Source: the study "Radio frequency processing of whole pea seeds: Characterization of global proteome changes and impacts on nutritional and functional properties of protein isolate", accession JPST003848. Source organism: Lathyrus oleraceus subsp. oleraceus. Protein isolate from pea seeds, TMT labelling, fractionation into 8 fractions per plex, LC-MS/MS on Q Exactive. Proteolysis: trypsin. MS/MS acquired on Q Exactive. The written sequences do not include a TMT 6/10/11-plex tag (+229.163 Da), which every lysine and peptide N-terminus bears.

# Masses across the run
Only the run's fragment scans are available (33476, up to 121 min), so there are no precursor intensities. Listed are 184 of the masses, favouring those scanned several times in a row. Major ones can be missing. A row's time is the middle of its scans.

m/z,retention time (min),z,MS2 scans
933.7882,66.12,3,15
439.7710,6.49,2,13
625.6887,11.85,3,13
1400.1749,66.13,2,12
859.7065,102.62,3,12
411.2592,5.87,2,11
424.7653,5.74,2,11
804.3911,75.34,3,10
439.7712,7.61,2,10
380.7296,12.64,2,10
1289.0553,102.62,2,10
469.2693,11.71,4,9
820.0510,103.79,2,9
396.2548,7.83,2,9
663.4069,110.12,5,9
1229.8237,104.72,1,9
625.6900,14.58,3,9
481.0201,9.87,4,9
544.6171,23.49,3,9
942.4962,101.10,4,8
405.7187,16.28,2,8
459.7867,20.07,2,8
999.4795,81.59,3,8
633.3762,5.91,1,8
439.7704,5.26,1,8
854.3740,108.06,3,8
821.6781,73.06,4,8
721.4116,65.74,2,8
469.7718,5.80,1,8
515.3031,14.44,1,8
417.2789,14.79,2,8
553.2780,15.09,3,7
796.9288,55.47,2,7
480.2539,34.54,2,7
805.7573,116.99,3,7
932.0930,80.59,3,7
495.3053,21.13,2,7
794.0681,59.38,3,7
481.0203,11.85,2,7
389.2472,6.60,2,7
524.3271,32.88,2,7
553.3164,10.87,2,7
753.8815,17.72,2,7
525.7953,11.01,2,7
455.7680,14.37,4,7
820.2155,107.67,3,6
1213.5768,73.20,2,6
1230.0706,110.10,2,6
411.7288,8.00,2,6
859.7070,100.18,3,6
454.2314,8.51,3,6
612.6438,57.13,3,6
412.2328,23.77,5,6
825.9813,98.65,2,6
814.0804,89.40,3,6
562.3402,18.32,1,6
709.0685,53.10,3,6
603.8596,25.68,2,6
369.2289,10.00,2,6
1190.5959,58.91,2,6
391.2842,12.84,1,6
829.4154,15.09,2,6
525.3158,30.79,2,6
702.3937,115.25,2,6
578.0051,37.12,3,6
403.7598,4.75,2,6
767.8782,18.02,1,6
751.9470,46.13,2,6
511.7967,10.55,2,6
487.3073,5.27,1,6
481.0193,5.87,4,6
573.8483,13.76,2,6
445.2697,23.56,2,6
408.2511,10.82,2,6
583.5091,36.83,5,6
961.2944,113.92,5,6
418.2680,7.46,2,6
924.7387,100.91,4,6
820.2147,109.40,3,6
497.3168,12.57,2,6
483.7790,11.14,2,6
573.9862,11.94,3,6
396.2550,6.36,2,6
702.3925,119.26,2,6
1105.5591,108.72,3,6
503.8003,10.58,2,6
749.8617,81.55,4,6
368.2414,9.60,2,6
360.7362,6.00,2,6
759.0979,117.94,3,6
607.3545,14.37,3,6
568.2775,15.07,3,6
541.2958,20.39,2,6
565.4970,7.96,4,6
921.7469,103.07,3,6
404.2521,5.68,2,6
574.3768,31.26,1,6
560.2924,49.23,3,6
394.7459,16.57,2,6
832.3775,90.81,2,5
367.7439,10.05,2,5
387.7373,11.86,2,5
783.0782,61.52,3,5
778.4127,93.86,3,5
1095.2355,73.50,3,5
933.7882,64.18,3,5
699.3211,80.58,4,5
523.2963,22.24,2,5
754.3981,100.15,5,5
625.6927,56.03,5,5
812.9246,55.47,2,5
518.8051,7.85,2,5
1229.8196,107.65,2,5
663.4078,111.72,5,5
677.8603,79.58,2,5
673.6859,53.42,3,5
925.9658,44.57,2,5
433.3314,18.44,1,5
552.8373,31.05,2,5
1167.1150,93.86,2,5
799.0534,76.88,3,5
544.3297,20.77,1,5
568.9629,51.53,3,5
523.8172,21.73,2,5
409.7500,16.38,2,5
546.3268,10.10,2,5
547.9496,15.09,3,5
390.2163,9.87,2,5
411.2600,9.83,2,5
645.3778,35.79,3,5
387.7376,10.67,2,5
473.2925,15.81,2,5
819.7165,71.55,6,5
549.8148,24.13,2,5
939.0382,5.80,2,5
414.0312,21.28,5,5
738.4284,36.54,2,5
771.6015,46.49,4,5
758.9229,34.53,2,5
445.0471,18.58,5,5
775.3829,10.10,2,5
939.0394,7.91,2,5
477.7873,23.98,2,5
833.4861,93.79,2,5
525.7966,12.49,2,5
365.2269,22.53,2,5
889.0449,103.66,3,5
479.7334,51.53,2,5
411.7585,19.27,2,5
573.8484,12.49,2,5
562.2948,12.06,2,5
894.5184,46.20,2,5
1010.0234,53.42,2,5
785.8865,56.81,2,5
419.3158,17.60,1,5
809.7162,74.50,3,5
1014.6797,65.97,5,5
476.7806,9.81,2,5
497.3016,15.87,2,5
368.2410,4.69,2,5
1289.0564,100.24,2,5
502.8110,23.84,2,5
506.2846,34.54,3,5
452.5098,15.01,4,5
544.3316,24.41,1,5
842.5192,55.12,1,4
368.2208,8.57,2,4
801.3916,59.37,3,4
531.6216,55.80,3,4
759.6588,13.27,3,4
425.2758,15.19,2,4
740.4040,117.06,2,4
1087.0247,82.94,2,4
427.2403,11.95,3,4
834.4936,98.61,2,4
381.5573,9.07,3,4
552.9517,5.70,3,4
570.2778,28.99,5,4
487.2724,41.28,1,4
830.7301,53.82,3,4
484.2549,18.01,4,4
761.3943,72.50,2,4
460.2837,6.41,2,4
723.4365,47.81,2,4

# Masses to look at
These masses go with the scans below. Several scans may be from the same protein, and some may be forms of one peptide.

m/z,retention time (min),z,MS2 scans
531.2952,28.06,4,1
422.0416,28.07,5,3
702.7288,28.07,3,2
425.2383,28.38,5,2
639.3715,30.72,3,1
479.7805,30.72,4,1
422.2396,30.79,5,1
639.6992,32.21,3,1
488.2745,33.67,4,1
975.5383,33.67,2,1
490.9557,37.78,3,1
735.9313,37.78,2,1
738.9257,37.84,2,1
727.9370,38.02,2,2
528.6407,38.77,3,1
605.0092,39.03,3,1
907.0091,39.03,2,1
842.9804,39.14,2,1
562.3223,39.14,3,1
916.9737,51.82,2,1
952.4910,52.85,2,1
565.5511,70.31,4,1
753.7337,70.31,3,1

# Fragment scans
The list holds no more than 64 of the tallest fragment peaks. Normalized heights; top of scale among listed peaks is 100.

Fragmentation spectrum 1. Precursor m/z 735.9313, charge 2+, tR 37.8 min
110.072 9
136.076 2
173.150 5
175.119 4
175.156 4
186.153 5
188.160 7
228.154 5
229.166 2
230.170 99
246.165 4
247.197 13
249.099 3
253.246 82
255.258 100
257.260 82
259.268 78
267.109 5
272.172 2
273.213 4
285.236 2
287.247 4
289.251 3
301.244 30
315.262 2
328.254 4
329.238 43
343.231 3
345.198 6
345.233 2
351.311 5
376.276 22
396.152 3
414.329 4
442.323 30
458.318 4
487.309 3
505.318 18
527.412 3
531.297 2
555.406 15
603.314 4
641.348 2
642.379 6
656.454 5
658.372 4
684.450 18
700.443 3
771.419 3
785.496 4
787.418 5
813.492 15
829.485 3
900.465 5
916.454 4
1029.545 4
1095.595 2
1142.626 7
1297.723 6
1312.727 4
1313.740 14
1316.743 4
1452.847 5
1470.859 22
Explained peaks: 376.276 is y1 | 505.318 is y2 | 658.372 is y3 | 787.418 is y4 | 916.454 is y5 | 1029.545 is y6 | 1142.626 is y7 | 329.238 is b1 | 442.323 is b2 | 555.406 is b3 | 684.450 is b4 | 813.492 is b5 | 1095.595 is b7 | 487.309 is y2-H2O | 641.348 is y3-NH3 | 301.244 is a1 | 414.329 is a2 | 527.412 is a3 | 656.454 is a4 | 785.496 is a5 | 1470.859 is precursor | 110.072 is immonium H | 230.170 is intact tag
Putative IDs:
* VLLEEH[+15.9949]EK 0.75

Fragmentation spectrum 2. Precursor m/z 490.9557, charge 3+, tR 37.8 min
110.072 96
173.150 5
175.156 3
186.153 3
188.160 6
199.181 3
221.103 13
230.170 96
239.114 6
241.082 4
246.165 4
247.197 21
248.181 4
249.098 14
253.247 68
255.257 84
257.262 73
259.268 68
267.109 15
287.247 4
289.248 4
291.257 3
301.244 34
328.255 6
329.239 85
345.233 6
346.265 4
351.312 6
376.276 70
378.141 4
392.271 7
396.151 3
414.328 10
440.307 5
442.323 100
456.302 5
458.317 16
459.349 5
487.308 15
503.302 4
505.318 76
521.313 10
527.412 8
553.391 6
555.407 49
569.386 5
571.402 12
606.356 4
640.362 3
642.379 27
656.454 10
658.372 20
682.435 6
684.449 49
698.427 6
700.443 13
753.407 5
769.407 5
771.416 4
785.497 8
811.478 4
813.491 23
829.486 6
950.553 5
Explained peaks: 376.276 is y1 | 505.318 is y2 | 658.372 is y3 | 329.239 is b1 | 442.323 is b2 | 555.407 is b3 | 684.449 is b4 | 813.491 is b5 | 487.308 is y2-H2O | 640.362 is y3-H2O | 769.407 is y4-H2O | 301.244 is a1 | 414.328 is a2 | 527.412 is a3 | 656.454 is a4 | 785.497 is a5 | 110.072 is immonium H | 230.170 is intact tag
Putative IDs:
* VLLEEH[+15.9949]EK 0.65

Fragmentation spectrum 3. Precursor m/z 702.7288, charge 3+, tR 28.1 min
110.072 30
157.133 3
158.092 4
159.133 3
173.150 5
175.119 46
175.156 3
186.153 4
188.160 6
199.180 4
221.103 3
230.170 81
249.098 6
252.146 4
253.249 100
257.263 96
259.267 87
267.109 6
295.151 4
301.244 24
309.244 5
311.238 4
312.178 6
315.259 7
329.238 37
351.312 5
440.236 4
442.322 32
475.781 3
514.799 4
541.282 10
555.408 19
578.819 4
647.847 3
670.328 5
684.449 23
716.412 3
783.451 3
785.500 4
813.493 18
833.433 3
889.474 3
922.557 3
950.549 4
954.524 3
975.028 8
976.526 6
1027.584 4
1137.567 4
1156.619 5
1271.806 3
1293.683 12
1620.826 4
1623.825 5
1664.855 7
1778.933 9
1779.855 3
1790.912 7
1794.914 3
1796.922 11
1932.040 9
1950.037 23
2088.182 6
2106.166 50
Explained peaks: 175.119 is y1 | 312.178 is y2 | 440.236 is y3 | 541.282 is y4 | 670.328 is y5 | 1027.584 is y6 | 1156.619 is y7 | 578.819 is y7²⁺ | 1293.683 is y8 | 1664.855 is y11 | 889.474 is y12²⁺ | 329.238 is b1 | 442.322 is b2 | 555.408 is b3 | 684.449 is b4 | 813.493 is b5 | 950.549 is b6 | 475.781 is b6²⁺ | 783.451 is b9²⁺ | 158.092 is y1-NH3 | 295.151 is y2-NH3 | 301.244 is a1 | 785.500 is a5 | 922.557 is a6 | 2106.166 is precursor | 716.412 is int. KETQ | 110.072 is immonium H | 230.170 is intact tag
Putative IDs:
* VLLEEHEKETQHR 0.99

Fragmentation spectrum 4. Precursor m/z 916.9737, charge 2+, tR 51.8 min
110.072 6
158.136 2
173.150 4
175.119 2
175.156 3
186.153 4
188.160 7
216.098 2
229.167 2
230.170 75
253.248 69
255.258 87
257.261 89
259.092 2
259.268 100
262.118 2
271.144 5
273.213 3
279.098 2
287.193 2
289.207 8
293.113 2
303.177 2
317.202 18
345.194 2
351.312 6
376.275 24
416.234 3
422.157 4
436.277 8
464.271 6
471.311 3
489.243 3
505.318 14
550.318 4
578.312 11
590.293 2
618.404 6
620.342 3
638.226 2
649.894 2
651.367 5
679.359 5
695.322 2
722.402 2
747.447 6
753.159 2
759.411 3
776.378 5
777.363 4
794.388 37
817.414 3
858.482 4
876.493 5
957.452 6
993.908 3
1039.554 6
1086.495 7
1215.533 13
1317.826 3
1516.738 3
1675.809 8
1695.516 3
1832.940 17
Explained peaks: 376.275 is y1 | 505.318 is y2 | 618.404 is y3 | 747.447 is y4 | 876.493 is y5 | 1039.554 is y6 | 1516.738 is y10 | 317.202 is b1 | 464.271 is b2 | 578.312 is b3 | 679.359 is b4 | 794.388 is b5 | 957.452 is b6 | 1086.495 is b7 | 1215.533 is b8 | 858.482 is y5-H2O | 776.378 is b5-H2O | 777.363 is b5-NH3 | 289.207 is a1 | 436.277 is a2 | 550.318 is a3 | 651.367 is a4 | 1832.940 is precursor | 422.157 is int. YEE | 230.170 is intact tag
Putative IDs:
* SFNTDYEEIEK 0.99

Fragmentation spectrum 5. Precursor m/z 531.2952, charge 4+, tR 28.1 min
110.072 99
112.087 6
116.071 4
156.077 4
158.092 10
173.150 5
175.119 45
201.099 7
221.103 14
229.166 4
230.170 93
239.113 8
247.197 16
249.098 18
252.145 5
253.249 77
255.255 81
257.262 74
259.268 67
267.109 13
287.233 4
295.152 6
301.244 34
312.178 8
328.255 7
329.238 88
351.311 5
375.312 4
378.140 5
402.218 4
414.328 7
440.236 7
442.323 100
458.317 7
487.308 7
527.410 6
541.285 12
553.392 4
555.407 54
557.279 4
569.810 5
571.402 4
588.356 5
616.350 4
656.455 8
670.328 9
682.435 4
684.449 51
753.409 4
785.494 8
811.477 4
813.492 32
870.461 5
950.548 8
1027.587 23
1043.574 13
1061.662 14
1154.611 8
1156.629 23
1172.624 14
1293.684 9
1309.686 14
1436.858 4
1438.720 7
Explained peaks: -
Putative IDs: no confident match

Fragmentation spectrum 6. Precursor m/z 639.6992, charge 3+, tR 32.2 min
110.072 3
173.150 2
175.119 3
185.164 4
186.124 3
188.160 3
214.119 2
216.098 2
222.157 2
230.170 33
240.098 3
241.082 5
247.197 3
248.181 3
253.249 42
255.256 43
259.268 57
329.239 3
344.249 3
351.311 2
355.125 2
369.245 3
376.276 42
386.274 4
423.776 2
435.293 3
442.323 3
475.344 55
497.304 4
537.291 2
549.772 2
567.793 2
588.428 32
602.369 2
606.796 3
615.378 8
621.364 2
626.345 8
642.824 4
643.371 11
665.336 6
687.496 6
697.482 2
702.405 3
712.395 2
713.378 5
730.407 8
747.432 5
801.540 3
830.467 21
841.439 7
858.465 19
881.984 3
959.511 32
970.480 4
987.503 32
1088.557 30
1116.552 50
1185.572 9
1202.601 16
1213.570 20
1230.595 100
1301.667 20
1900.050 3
Explained peaks: 376.276 is y1 | 475.344 is y2 | 588.428 is y3 | 687.496 is y4 | 344.249 is y4²⁺ | 801.540 is y5 | 386.274 is b1 | 643.371 is b3 | 730.407 is b4 | 858.465 is b5 | 987.503 is b6 | 1116.552 is b7 | 1230.595 is b8 | 665.336 is b9²⁺ | 497.304 is b2-NH3 | 626.345 is b3-NH3 | 712.395 is b4-H2O | 713.378 is b4-NH3 | 841.439 is b5-NH3 | 970.480 is b6-NH3 | 549.772 is b7-H2O²⁺ | 1213.570 is b8-NH3 | 606.796 is b8-H2O²⁺ | 615.378 is a3 | 702.405 is a4 | 830.467 is a5 | 959.511 is a6 | 1088.557 is a7 | 1202.601 is a8 | 186.124 is int. NV-CO | 214.119 is int. NV | 216.098 is int. SQ | 230.170 is intact tag
Putative IDs:
* RQQ[+0.9840]SQEENVIVK 0.85
* RQ[+0.9840]QSQEENVIVK 0.15
Too few site-determining ions to place the modification firmly.

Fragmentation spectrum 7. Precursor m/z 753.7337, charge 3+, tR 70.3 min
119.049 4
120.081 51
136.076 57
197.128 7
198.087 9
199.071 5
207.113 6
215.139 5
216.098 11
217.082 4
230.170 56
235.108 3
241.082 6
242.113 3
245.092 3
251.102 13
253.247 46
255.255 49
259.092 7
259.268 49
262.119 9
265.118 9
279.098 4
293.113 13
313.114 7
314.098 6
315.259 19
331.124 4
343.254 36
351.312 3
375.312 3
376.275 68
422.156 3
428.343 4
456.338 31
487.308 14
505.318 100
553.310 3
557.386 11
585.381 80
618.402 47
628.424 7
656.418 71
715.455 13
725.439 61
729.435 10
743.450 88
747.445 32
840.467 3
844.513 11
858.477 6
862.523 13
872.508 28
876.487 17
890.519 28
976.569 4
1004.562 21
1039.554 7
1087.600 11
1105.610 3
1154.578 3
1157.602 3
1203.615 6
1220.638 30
Relative to scan 4, this peptide measures about 426.25 Da heavier. The peaks in common include scan 4's y1, y2, y3, y4, y5 and y6. Shifted by that mass: that scan's b1 to 743.450 (b5 here), b2 to 890.519 (b6 here), b3 to 1004.562 (b7 here), b4 to 1105.610 (b8 here), b5 to 1220.638 (b9 here).
Explained peaks: 376.275 is y1 | 505.318 is y2 | 618.402 is y3 | 747.445 is y4 | 876.487 is y5 | 1039.554 is y6 | 1154.578 is y7 | 343.254 is b1 | 456.338 is b2 | 585.381 is b3 | 656.418 is b4 | 743.450 is b5 | 890.519 is b6 | 1004.562 is b7 | 1105.610 is b8 | 1220.638 is b9 | 487.308 is y2-H2O | 729.435 is y4-H2O | 858.477 is y5-H2O | 725.439 is b5-H2O | 872.508 is b6-H2O | 1087.600 is b8-H2O | 1203.615 is b9-NH3 | 315.259 is a1 | 428.343 is a2 | 557.386 is a3 | 628.424 is a4 | 715.455 is a5 | 862.523 is a6 | 976.569 is a7 | 198.087 is int. NT-H2O | 199.071 is int. TD-H2O | 207.113 is int. SF-CO | 216.098 is int. NT | 217.082 is int. TD | 235.108 is int. SF | 241.082 is int. EE-H2O | 251.102 is int. DY-CO | 259.092 is int. EE | 262.119 is int. FN | 265.118 is int. YE-CO | 279.098 is int. DY | 293.113 is int. YE | 313.114 is int. NTD-H2O | 331.124 is int. NTD | 422.156 is int. YEE | 120.081 is immonium F | 136.076 is immonium Y | 230.170 is intact tag
Putative IDs:
* ILEASFNTDYEEIEK 0.99

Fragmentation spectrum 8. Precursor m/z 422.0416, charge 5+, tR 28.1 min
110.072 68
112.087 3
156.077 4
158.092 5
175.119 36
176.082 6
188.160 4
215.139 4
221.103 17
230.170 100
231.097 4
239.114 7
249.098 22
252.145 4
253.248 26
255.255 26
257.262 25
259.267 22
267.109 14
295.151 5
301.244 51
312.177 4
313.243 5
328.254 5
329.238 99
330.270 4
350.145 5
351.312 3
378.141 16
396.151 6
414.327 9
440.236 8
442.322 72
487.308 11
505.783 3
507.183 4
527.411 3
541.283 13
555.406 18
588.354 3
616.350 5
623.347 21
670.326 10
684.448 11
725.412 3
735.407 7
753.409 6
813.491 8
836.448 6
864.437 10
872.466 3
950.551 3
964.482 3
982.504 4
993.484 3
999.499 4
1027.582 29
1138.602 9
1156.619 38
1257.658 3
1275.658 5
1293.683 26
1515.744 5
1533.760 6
The same neutral mass as scan 3, in a different charge state and at about the same time. Shared peaks include that scan's y1, y2, y3, y4, y5, y6, y7 and y8.
Explained peaks: 175.119 is y1 | 312.177 is y2 | 440.236 is y3 | 541.283 is y4 | 670.326 is y5 | 1027.582 is y6 | 1156.619 is y7 | 1293.683 is y8 | 329.238 is b1 | 442.322 is b2 | 555.406 is b3 | 684.448 is b4 | 813.491 is b5 | 950.551 is b6 | 158.092 is y1-NH3 | 295.151 is y2-NH3 | 505.783 is y6-NH3²⁺ | 1533.760 is y10-H2O | 301.244 is a1 | 414.327 is a2 | 527.411 is a3 | 231.097 is int. ET | 239.114 is int. EH-CO | 249.098 is int. EH-H2O | 267.109 is int. EH | 378.141 is int. EEH-H2O | 396.151 is int. EEH | 487.308 is int. EK | 588.354 is int. KET | 616.350 is int. EKE | 753.409 is int. EHEK | 110.072 is immonium H | 112.087 is immonium R-NH3 | 230.170 is intact tag
Putative IDs:
* VLLEEHEKETQHR 0.99

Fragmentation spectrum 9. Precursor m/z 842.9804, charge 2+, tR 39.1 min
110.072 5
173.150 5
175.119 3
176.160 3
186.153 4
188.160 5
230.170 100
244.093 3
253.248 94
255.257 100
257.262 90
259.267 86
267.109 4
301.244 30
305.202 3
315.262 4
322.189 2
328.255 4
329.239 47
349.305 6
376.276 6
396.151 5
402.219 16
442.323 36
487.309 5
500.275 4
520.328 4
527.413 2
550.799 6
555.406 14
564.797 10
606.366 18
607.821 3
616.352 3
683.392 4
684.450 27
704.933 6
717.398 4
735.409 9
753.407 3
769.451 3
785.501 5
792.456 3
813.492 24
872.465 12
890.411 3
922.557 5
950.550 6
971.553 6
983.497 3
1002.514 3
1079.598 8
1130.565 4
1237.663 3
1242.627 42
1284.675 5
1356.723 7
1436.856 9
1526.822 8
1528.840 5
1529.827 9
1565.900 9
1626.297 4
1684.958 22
Compared with scan 3, this peptide measures about 421.22 Da lighter. Shared peaks include scan 3's b1, b2, b3, b4, b5 and b6. Shifted by that mass: that scan's y6 to 606.366 (y3 here), y7 to 735.409 (y4 here), y8 to 872.465 (y5 here).
Explained peaks: 606.366 is y3 | 735.409 is y4 | 872.465 is y5 | 1356.723 is y9 | 329.239 is b1 | 442.323 is b2 | 555.406 is b3 | 684.450 is b4 | 813.492 is b5 | 950.550 is b6 | 1079.598 is b7 | 1436.856 is b8 | 1565.900 is b9 | 717.398 is y4-H2O | 983.497 is y6-H2O | 301.244 is a1 | 527.413 is a3 | 785.501 is a5 | 922.557 is a6 | 1684.958 is precursor | 396.151 is int. EEH | 616.352 is int. EKE | 753.407 is int. EHEK | 110.072 is immonium H | 230.170 is intact tag
Putative IDs:
* VLLEEHEKET 0.99

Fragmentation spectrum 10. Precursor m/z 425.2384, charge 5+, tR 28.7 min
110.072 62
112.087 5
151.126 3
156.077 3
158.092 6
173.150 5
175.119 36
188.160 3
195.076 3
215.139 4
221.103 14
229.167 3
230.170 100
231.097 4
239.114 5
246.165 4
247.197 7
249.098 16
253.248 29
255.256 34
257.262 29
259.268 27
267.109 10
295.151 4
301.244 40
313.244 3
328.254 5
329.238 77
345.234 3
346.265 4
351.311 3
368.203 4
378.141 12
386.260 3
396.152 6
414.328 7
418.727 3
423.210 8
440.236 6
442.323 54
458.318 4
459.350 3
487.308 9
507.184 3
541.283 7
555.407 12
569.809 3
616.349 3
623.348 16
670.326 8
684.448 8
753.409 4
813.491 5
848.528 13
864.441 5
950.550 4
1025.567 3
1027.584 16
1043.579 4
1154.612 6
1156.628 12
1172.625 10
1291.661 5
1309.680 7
Explained peaks: -
Putative IDs: none found

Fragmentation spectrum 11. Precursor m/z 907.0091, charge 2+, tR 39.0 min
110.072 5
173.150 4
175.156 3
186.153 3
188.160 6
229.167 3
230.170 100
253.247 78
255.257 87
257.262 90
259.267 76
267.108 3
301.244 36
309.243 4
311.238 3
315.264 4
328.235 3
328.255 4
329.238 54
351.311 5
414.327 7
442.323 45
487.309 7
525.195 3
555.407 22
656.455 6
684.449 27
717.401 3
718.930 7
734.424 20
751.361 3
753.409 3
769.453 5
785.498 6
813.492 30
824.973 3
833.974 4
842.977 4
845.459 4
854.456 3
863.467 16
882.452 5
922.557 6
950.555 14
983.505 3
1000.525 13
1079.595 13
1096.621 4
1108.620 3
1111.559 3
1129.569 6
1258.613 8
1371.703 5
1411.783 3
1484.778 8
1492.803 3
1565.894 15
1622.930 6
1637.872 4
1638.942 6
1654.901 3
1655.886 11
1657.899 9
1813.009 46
Against scan 9, the neutral mass is about 128.06 Da heavier. The peaks in common include that scan's b1, b2, b3, b4, b5, b6, b7 and b9. Moved by the same mass: scan 9's y3 to 734.424 (y4 here), y4 to 863.467 (y5 here), y5 to 1000.525 (y6 here), y9 to 1484.778 (y10 here).
Explained peaks: 734.424 is y4 | 863.467 is y5 | 1000.525 is y6 | 1129.569 is y7 | 1258.613 is y8 | 1371.703 is y9 | 1484.778 is y10 | 329.238 is b1 | 442.323 is b2 | 555.407 is b3 | 684.449 is b4 | 813.492 is b5 | 950.555 is b6 | 1079.595 is b7 | 718.930 is b8²⁺ | 1565.894 is b9 | 833.974 is b10²⁺ | 717.401 is y4-NH3 | 845.459 is y5-H2O | 983.505 is y6-NH3 | 1111.559 is y7-H2O | 824.973 is b10-H2O²⁺ | 301.244 is a1 | 414.327 is a2 | 656.455 is a4 | 785.498 is a5 | 922.557 is a6 | 1813.009 is precursor | 525.195 is int. EEHE | 753.409 is int. EHEK | 110.072 is immonium H | 230.170 is intact tag
Putative IDs:
* VLLEEHEKETQ 0.99

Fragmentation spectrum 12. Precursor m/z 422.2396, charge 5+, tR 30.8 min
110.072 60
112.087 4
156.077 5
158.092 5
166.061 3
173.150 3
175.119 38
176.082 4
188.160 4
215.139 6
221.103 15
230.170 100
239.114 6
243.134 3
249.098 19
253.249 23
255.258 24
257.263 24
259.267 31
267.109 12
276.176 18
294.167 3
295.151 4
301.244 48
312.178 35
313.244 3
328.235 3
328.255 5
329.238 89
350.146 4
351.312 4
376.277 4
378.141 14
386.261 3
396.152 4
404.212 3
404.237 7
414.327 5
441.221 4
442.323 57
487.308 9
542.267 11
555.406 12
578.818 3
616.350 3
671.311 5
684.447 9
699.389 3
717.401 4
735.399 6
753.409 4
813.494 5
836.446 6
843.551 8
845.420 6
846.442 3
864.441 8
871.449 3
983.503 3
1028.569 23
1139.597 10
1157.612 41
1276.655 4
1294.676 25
Against scan 8, this peptide measures about 0.99 Da heavier. The peaks in common include scan 8's b1, b2, b3, b4, b5, y1 and y2. Moved by the same mass: scan 8's y3 to 441.221, y4 to 542.267, y5 to 671.311, y6 to 1028.569, y7 to 1157.612.
Explained peaks: 175.119 is y1 | 312.178 is y2 | 441.221 is y3 | 542.267 is y4 | 671.311 is y5 | 1028.569 is y6 | 1157.612 is y7 | 1294.676 is y8 | 329.238 is b1 | 442.323 is b2 | 555.406 is b3 | 684.447 is b4 | 813.494 is b5 | 158.092 is y1-NH3 | 294.167 is y2-H2O | 295.151 is y2-NH3 | 1139.597 is y7-H2O | 1276.655 is y8-H2O | 301.244 is a1 | 414.327 is a2 | 215.139 is int. LE-CO | 239.114 is int. EH-CO | 243.134 is int. LE | 249.098 is int. EH-H2O | 267.109 is int. EH | 378.141 is int. EEH-H2O | 396.152 is int. EEH | 487.308 is int. EK | 616.350 is int. EKE | 717.401 is int. EKET | 753.409 is int. EHEK | 110.072 is immonium H | 112.087 is immonium R-NH3 | 230.170 is intact tag
Putative IDs:
* VLLEEHEKETQ[+0.9840]HR 0.99

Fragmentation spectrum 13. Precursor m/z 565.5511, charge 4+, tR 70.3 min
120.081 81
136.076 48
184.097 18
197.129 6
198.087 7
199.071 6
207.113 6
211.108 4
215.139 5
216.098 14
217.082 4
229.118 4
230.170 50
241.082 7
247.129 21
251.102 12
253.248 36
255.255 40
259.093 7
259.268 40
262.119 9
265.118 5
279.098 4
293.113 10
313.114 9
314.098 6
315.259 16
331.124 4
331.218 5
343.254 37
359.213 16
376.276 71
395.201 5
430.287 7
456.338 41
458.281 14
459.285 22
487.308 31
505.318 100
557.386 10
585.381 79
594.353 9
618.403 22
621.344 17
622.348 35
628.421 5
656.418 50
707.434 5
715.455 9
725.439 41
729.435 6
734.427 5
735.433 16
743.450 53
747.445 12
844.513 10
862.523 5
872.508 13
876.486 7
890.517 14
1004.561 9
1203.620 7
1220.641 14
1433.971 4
The same neutral mass as scan 7, in a different charge state and at about the same time. The peaks in common include that scan's b6, b7, b9, y1, y2, y3, y4 and y5.
Explained peaks: 376.276 is y1 | 505.318 is y2 | 618.403 is y3 | 747.445 is y4 | 876.486 is y5 | 343.254 is b1 | 456.338 is b2 | 585.381 is b3 | 656.418 is b4 | 743.450 is b5 | 890.517 is b6 | 1004.561 is b7 | 1220.641 is b9 | 487.308 is y2-H2O | 729.435 is y4-H2O | 725.439 is b5-H2O | 872.508 is b6-H2O | 1203.620 is b9-NH3 | 315.259 is a1 | 557.386 is a3 | 628.421 is a4 | 715.455 is a5 | 862.523 is a6 | 198.087 is int. NT-H2O | 199.071 is int. TD-H2O | 216.098 is int. NT | 217.082 is int. TD | 241.082 is int. EE-H2O | 251.102 is int. DY-CO | 259.093 is int. EE | 262.119 is int. FN | 265.118 is int. YE-CO | 279.098 is int. DY | 293.113 is int. YE | 313.114 is int. NTD-H2O | 331.124 is int. NTD | 120.081 is immonium F | 136.076 is immonium Y | 230.170 is intact tag
Putative IDs:
* ILEASFNTDYEEIEK 0.99

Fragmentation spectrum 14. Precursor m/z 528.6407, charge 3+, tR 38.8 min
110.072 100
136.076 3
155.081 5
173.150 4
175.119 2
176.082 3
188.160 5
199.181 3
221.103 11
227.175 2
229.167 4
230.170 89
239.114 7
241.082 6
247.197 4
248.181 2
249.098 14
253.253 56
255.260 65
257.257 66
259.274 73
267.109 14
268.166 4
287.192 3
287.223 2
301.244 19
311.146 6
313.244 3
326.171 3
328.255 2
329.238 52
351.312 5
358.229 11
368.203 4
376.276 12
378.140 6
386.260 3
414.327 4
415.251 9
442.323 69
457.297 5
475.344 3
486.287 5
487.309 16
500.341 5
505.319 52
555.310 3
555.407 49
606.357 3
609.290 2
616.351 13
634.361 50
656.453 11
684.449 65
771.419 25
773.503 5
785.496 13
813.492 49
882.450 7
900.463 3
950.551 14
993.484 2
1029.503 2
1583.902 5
Relative to scan 9, this peptide measures about 101.05 Da lighter. Recurring here: scan 9's b1, b2, b3, b4, b5 and b6. Shifted by that mass: that scan's y3 to 505.319 (y2 here), y4 to 634.361 (y3 here), y5 to 771.419 (y4 here).
Explained peaks: 505.319 is y2 | 634.361 is y3 | 771.419 is y4 | 900.463 is y5 | 1029.503 is y6 | 329.238 is b1 | 442.323 is b2 | 555.407 is b3 | 684.449 is b4 | 813.492 is b5 | 950.551 is b6 | 487.309 is y2-H2O | 616.351 is y3-H2O | 882.450 is y5-H2O | 301.244 is a1 | 414.327 is a2 | 656.453 is a4 | 785.496 is a5 | 1583.902 is precursor | 199.181 is int. LL-CO | 227.175 is int. LL | 239.114 is int. EH-CO | 249.098 is int. EH-H2O | 267.109 is int. EH | 110.072 is immonium H | 230.170 is intact tag
Putative IDs:
* VLLEEHEKE 0.99

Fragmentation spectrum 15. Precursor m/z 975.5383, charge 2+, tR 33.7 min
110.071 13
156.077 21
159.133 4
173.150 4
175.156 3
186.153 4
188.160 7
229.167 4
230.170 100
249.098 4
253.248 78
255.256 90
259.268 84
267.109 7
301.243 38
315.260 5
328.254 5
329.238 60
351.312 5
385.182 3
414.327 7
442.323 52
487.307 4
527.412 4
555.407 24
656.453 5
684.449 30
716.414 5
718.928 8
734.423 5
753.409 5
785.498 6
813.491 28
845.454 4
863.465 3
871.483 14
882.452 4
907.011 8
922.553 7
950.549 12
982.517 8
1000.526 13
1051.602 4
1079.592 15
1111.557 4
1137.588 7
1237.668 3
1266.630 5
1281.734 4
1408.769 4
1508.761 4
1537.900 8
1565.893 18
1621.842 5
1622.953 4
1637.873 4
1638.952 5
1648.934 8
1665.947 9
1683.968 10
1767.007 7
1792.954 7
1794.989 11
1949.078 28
Against scan 11, this peptide measures about 137.06 Da heavier. The peaks in common include scan 11's b2, b3, b4, b5, b6, b7, b8²⁺ and b9. Moved by the same mass: scan 11's y4 to 871.483 (y5 here), y5 to 1000.526 (y6 here), y6 to 1137.588 (y7 here), y7 to 1266.630 (y8 here), y9 to 1508.761 (y10 here).
Explained peaks: 156.077 is y1 | 385.182 is y3 | 871.483 is y5 | 1000.526 is y6 | 1137.588 is y7 | 1266.630 is y8 | 1508.761 is y10 | 1621.842 is y11 | 329.238 is b1 | 442.323 is b2 | 555.407 is b3 | 684.449 is b4 | 813.491 is b5 | 950.549 is b6 | 1079.592 is b7 | 718.928 is b8²⁺ | 1565.893 is b9 | 1794.989 is b11 | 267.109 is y2-NH3 | 982.517 is y6-H2O | 1648.934 is b10-H2O | 301.243 is a1 | 414.327 is a2 | 527.412 is a3 | 656.453 is a4 | 785.498 is a5 | 922.553 is a6 | 1051.602 is a7 | 1537.900 is a9 | 1767.007 is a11 | 487.307 is int. EK | 716.414 is int. KETQ | 753.409 is int. EHEK | 110.071 is immonium H | 230.170 is intact tag
Putative IDs:
* VLLEEHEKETQH 0.99

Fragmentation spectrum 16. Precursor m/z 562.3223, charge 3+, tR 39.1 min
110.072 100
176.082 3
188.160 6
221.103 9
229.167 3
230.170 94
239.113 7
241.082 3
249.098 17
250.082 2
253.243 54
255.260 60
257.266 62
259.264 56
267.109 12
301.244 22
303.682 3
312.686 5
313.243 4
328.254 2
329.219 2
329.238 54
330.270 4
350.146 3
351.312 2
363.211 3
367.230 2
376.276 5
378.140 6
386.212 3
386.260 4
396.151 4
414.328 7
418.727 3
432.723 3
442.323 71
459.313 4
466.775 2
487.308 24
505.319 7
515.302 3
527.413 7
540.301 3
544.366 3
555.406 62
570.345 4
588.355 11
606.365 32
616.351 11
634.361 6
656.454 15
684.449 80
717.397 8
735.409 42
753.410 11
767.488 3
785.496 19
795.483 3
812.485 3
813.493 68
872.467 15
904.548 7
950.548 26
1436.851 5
The same neutral mass as scan 9, at another charge and at about the same time. Recurring here: that scan's b3, b4, b5, b6, b8, y3, y4 and y5.
Explained peaks: 606.365 is y3 | 735.409 is y4 | 872.467 is y5 | 329.238 is b1 | 442.323 is b2 | 555.406 is b3 | 684.449 is b4 | 813.493 is b5 | 950.548 is b6 | 540.301 is b7²⁺ | 1436.851 is b8 | 588.355 is y3-H2O | 717.397 is y4-H2O | 795.483 is b5-H2O | 466.775 is b6-H2O²⁺ | 301.244 is a1 | 414.328 is a2 | 527.413 is a3 | 656.454 is a4 | 785.496 is a5 | 239.113 is int. EH-CO | 249.098 is int. EH-H2O | 267.109 is int. EH | 378.140 is int. EEH-H2O | 396.151 is int. EEH | 459.313 is int. EK-CO | 487.308 is int. EK | 616.351 is int. EKE | 753.410 is int. EHEK | 110.072 is immonium H | 230.170 is intact tag
Putative IDs:
* VLLEEHEKET 0.99

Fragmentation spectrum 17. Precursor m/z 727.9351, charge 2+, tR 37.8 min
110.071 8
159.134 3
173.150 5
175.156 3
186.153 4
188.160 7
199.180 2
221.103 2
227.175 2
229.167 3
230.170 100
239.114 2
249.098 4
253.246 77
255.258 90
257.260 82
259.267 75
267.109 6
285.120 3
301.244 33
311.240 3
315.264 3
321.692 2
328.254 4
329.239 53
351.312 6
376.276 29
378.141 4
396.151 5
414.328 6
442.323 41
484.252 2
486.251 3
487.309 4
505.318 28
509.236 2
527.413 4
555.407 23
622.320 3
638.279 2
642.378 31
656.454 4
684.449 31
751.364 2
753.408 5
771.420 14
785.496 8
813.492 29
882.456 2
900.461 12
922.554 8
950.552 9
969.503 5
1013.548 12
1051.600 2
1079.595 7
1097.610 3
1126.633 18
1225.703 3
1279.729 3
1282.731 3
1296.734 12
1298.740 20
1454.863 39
Compared with scan 14, this peptide measures about 129.04 Da lighter. The peaks in common include scan 14's b1, b2, b3, b4, b5 and b6. Moved by the same mass: that scan's y2 to 376.276 (y1 here), y3 to 505.318 (y2 here), y4 to 642.378 (y3 here), y5 to 771.420 (y4 here), y6 to 900.461 (y5 here).
Explained peaks: 376.276 is y1 | 505.318 is y2 | 642.378 is y3 | 771.420 is y4 | 900.461 is y5 | 1013.548 is y6 | 1126.633 is y7 | 329.239 is b1 | 442.323 is b2 | 555.407 is b3 | 684.449 is b4 | 813.492 is b5 | 950.552 is b6 | 1079.595 is b7 | 487.309 is y2-H2O | 753.408 is y4-H2O | 882.456 is y5-H2O | 301.244 is a1 | 414.328 is a2 | 527.413 is a3 | 656.454 is a4 | 785.496 is a5 | 922.554 is a6 | 1051.600 is a7 | 1454.863 is precursor | 378.141 is int. EEH-H2O | 396.151 is int. EEH | 509.236 is int. LEEH | 110.071 is immonium H | 230.170 is intact tag
Putative IDs:
* VLLEEHEK 0.99

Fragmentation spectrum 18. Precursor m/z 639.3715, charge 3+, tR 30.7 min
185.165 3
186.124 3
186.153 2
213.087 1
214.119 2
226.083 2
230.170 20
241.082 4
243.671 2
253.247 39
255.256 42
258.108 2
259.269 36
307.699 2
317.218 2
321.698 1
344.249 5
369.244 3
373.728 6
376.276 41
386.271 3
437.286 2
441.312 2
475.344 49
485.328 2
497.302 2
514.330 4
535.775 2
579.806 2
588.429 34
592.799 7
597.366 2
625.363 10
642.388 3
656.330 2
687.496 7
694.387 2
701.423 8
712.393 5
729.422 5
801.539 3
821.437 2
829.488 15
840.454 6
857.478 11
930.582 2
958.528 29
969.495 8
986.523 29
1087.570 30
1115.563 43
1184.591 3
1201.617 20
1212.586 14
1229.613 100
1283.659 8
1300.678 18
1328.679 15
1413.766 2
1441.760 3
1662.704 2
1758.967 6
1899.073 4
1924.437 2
Against scan 6, the neutral mass is about 0.98 Da lighter. The peaks in common include scan 6's b1, y1, y2, y3, y4, y4²⁺ and y5. Shifted by that mass: that scan's b3 to 642.388, b4 to 729.422, b5 to 857.478, b6 to 986.523, b7 to 1115.563.
Explained peaks: 376.276 is y1 | 475.344 is y2 | 588.429 is y3 | 687.496 is y4 | 344.249 is y4²⁺ | 801.539 is y5 | 930.582 is y6 | 386.271 is b1 | 514.330 is b2 | 642.388 is b3 | 321.698 is b3²⁺ | 729.422 is b4 | 857.478 is b5 | 986.523 is b6 | 1115.563 is b7 | 1229.613 is b8 | 1328.679 is b9 | 1441.760 is b10 | 497.302 is b2-NH3 | 625.363 is b3-NH3 | 712.393 is b4-NH3 | 840.454 is b5-NH3 | 969.495 is b6-NH3 | 1212.586 is b8-NH3 | 656.330 is b9-NH3²⁺ | 701.423 is a4 | 829.488 is a5 | 958.528 is a6 | 1087.570 is a7 | 1201.617 is a8 | 1300.678 is a9 | 1413.766 is a10 | 186.124 is int. NV-CO | 214.119 is int. NV | 258.108 is int. QE | 230.170 is intact tag
Putative IDs:
* RQQSQEENVIVK 0.99

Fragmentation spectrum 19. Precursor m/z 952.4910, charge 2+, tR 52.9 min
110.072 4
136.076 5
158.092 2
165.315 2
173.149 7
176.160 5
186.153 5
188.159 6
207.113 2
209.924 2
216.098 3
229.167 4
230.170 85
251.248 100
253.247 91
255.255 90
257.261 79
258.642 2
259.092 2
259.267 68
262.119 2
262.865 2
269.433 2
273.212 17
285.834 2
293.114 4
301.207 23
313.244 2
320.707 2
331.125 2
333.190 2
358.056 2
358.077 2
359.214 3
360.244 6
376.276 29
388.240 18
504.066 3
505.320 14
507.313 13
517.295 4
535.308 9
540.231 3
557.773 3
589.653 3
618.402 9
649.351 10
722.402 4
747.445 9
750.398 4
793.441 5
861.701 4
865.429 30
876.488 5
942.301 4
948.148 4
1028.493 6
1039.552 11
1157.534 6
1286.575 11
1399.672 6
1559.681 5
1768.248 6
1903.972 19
Against scan 4, the neutral mass is about 71.03 Da heavier. Recurring here: that scan's y1, y2, y3, y4, y5 and y6. Moved by the same mass: scan 4's b1 to 388.240 (b2 here), b2 to 535.308 (b3 here), b3 to 649.351 (b4 here), b4 to 750.398 (b5 here), b5 to 865.429 (b6 here).
Explained peaks: 376.276 is y1 | 505.320 is y2 | 618.402 is y3 | 747.445 is y4 | 876.488 is y5 | 1039.552 is y6 | 301.207 is b1 | 388.240 is b2 | 535.308 is b3 | 649.351 is b4 | 750.398 is b5 | 865.429 is b6 | 1028.493 is b7 | 1157.534 is b8 | 1286.575 is b9 | 517.295 is b3-H2O | 273.212 is a1 | 360.244 is a2 | 507.313 is a3 | 722.402 is a5 | 1903.972 is precursor | 331.125 is int. NTD | 136.076 is immonium Y | 230.170 is intact tag
Putative IDs:
* ASFNTDYEEIEK 0.99

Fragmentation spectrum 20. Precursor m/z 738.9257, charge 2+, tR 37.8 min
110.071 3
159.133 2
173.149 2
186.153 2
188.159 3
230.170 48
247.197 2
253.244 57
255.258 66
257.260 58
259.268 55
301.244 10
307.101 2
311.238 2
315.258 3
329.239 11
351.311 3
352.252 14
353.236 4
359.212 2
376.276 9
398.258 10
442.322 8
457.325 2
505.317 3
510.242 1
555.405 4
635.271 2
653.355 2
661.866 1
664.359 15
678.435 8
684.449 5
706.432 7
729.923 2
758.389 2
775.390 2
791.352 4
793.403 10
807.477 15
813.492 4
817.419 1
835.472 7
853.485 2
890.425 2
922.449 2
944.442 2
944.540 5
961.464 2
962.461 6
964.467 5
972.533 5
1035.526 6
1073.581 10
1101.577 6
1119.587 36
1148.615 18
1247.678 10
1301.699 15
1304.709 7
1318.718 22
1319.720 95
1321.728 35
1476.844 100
Explained peaks: 376.276 is y1 | 505.317 is y2 | 793.403 is y4 | 922.449 is y5 | 1035.526 is y6 | 1148.615 is y7 | 329.239 is b1 | 442.322 is b2 | 555.405 is b3 | 684.449 is b4 | 835.472 is b5 | 972.533 is b6 | 1101.577 is b7 | 775.390 is y4-H2O | 301.244 is a1 | 807.477 is a5 | 944.540 is a6 | 1073.581 is a7 | 729.923 is precursor-H2O²⁺ | 1476.844 is precursor | 110.071 is immonium H | 230.170 is intact tag
Putative IDs:
* VLLEEHEK with a sodium ion in place of a proton (+21.982 Da) (unlocalised) 0.40

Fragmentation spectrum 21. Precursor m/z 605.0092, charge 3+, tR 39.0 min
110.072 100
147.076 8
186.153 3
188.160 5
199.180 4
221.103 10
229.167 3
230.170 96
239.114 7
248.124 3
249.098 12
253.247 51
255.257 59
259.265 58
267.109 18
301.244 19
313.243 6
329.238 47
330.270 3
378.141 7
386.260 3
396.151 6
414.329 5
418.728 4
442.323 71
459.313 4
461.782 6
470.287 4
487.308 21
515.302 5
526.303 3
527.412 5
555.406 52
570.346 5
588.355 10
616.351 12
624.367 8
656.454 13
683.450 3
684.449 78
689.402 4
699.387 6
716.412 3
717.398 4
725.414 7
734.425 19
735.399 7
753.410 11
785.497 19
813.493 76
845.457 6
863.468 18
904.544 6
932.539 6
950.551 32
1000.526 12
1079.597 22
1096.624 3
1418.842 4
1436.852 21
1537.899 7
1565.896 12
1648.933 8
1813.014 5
Same neutral mass as scan 11, in a different charge state and at about the same time. Shared peaks include that scan's b4, b5, b6, b7, b9, y4, y5 and y6.
Explained peaks: 147.076 is y1 | 248.124 is y2 | 734.425 is y4 | 863.468 is y5 | 1000.526 is y6 | 329.238 is b1 | 442.323 is b2 | 555.406 is b3 | 684.449 is b4 | 813.493 is b5 | 950.551 is b6 | 1079.597 is b7 | 1436.852 is b8 | 1565.896 is b9 | 716.412 is y4-H2O | 717.398 is y4-NH3 | 845.457 is y5-H2O | 932.539 is b6-H2O | 1418.842 is b8-H2O | 1648.933 is b10-H2O | 301.244 is a1 | 414.329 is a2 | 527.412 is a3 | 656.454 is a4 | 785.497 is a5 | 1537.899 is a9 | 1813.014 is precursor | 239.114 is int. EH-CO | 249.098 is int. EH-H2O | 267.109 is int. EH | 378.141 is int. EEH-H2O | 396.151 is int. EEH | 459.313 is int. EK-CO | 487.308 is int. EK | 570.346 is int. KET-H2O | 588.355 is int. KET | 616.351 is int. EKE | 624.367 is int. HEK | 753.410 is int. EHEK | 110.072 is immonium H | 230.170 is intact tag
Putative IDs:
* VLLEEHEKETQ 0.99

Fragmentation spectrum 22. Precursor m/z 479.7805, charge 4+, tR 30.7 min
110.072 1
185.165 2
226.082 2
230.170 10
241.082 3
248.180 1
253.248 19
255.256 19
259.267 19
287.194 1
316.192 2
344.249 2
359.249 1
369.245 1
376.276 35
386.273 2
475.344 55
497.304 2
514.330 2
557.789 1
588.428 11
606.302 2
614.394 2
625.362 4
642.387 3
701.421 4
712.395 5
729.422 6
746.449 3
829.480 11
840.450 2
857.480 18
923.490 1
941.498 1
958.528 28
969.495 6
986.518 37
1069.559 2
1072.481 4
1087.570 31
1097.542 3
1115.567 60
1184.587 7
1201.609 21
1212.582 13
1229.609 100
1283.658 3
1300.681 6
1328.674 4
Same neutral mass as scan 18, at another charge and at about the same time. Shared peaks include scan 18's b6, b7, b8, b9, y1, y2, y3 and y4²⁺.
Explained peaks: 376.276 is y1 | 475.344 is y2 | 588.428 is y3 | 344.249 is y4²⁺ | 386.273 is b1 | 514.330 is b2 | 642.387 is b3 | 729.422 is b4 | 857.480 is b5 | 986.518 is b6 | 1115.567 is b7 | 1229.609 is b8 | 1328.674 is b9 | 359.249 is y1-NH3 | 497.304 is b2-NH3 | 625.362 is b3-NH3 | 712.395 is b4-NH3 | 840.450 is b5-NH3 | 969.495 is b6-NH3 | 1212.582 is b8-NH3 | 606.302 is b8-H2O²⁺ | 614.394 is a3 | 701.421 is a4 | 829.480 is a5 | 958.528 is a6 | 1087.570 is a7 | 1201.609 is a8 | 1300.681 is a9 | 230.170 is intact tag
Putative IDs:
* RQQSQEENVIVK 0.99

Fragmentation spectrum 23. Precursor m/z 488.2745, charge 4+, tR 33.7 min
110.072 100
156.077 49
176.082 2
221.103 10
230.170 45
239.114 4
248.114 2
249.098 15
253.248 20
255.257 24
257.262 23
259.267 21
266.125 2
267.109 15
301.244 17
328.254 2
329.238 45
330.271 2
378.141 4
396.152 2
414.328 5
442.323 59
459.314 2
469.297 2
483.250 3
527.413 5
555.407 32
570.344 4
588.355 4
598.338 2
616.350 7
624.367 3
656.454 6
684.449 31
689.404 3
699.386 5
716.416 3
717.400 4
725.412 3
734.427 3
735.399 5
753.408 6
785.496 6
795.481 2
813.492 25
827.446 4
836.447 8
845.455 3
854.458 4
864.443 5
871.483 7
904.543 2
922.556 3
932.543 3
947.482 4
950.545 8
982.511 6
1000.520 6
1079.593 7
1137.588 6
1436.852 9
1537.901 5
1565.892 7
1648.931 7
The same neutral mass as scan 15, at another charge and at about the same time. Shared peaks include scan 15's b5, b6, b7, b9, y1, y5, y6 and y7.
Explained peaks: 156.077 is y1 | 871.483 is y5 | 1000.520 is y6 | 1137.588 is y7 | 329.238 is b1 | 442.323 is b2 | 555.407 is b3 | 684.449 is b4 | 813.492 is b5 | 950.545 is b6 | 1079.593 is b7 | 1436.852 is b8 | 1565.892 is b9 | 266.125 is y2-H2O | 267.109 is y2-NH3 | 854.458 is y5-NH3 | 982.511 is y6-H2O | 795.481 is b5-H2O | 932.543 is b6-H2O | 1648.931 is b10-H2O | 301.244 is a1 | 414.328 is a2 | 527.413 is a3 | 656.454 is a4 | 785.496 is a5 | 922.556 is a6 | 1537.901 is a9 | 378.141 is int. EEH-H2O | 396.152 is int. EEH | 570.344 is int. KET-H2O | 588.355 is int. KET | 598.338 is int. EKE-H2O | 616.350 is int. EKE | 624.367 is int. HEK | 716.416 is int. KETQ | 717.400 is int. EKET | 753.408 is int. EHEK | 110.072 is immonium H | 230.170 is intact tag
Putative IDs:
* VLLEEHEKETQH 0.99

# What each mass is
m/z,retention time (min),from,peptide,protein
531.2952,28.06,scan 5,unknown,-
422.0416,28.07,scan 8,VLLEEHEKETQHR,Vicilin (P13918)
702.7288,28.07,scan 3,VLLEEHEKETQHR,Vicilin (P13918)
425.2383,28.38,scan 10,unknown,-
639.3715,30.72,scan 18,RQQSQEENVIVK,Vicilin (P13918)
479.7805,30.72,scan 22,RQQSQEENVIVK,Vicilin (P13918)
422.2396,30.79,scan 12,VLLEEHEKETQ[+0.9840]HR,Vicilin (P13918)
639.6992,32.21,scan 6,RQQ[+0.9840]SQEENVIVK (site uncertain),Vicilin (P13918)
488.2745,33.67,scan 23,VLLEEHEKETQH,Vicilin (P13918)
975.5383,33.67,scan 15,VLLEEHEKETQH,Vicilin (P13918)
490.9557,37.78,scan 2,VLLEEH[+15.9949]EK (uncertain),"Vicilin (P13918), if the peptide is right"
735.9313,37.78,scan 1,VLLEEH[+15.9949]EK (uncertain),"Vicilin (P13918), if the peptide is right"
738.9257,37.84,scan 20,"VLLEEHEK, carrying a sodium ion in place of a proton (+21.982 Da) at an undetermined site (only a guess)","Vicilin (P13918), if the peptide is right"
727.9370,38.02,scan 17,VLLEEHEK,Vicilin (P13918)
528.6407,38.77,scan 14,VLLEEHEKE,Vicilin (P13918)
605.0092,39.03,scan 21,VLLEEHEKETQ,Vicilin (P13918)
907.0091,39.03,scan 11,VLLEEHEKETQ,Vicilin (P13918)
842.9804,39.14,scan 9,VLLEEHEKET,Vicilin (P13918)
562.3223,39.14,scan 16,VLLEEHEKET,Vicilin (P13918)
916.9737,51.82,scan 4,SFNTDYEEIEK,Vicilin (P13918)
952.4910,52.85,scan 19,ASFNTDYEEIEK,Vicilin (P13918)
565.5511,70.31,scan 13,ILEASFNTDYEEIEK,Vicilin (P13918)
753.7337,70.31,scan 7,ILEASFNTDYEEIEK,Vicilin (P13918)

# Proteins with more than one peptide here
- Scans 3, 4, 6, 7, 8, 9, 11, 12, 13, 14, 15, 16, 17, 18, 19, 21, 22 and 23: 10 peptides of Vicilin (P13918). These scans cover residues 181-208 and 215-226 of its 459 residues. Scans 1, 2 and 20 may belong here too.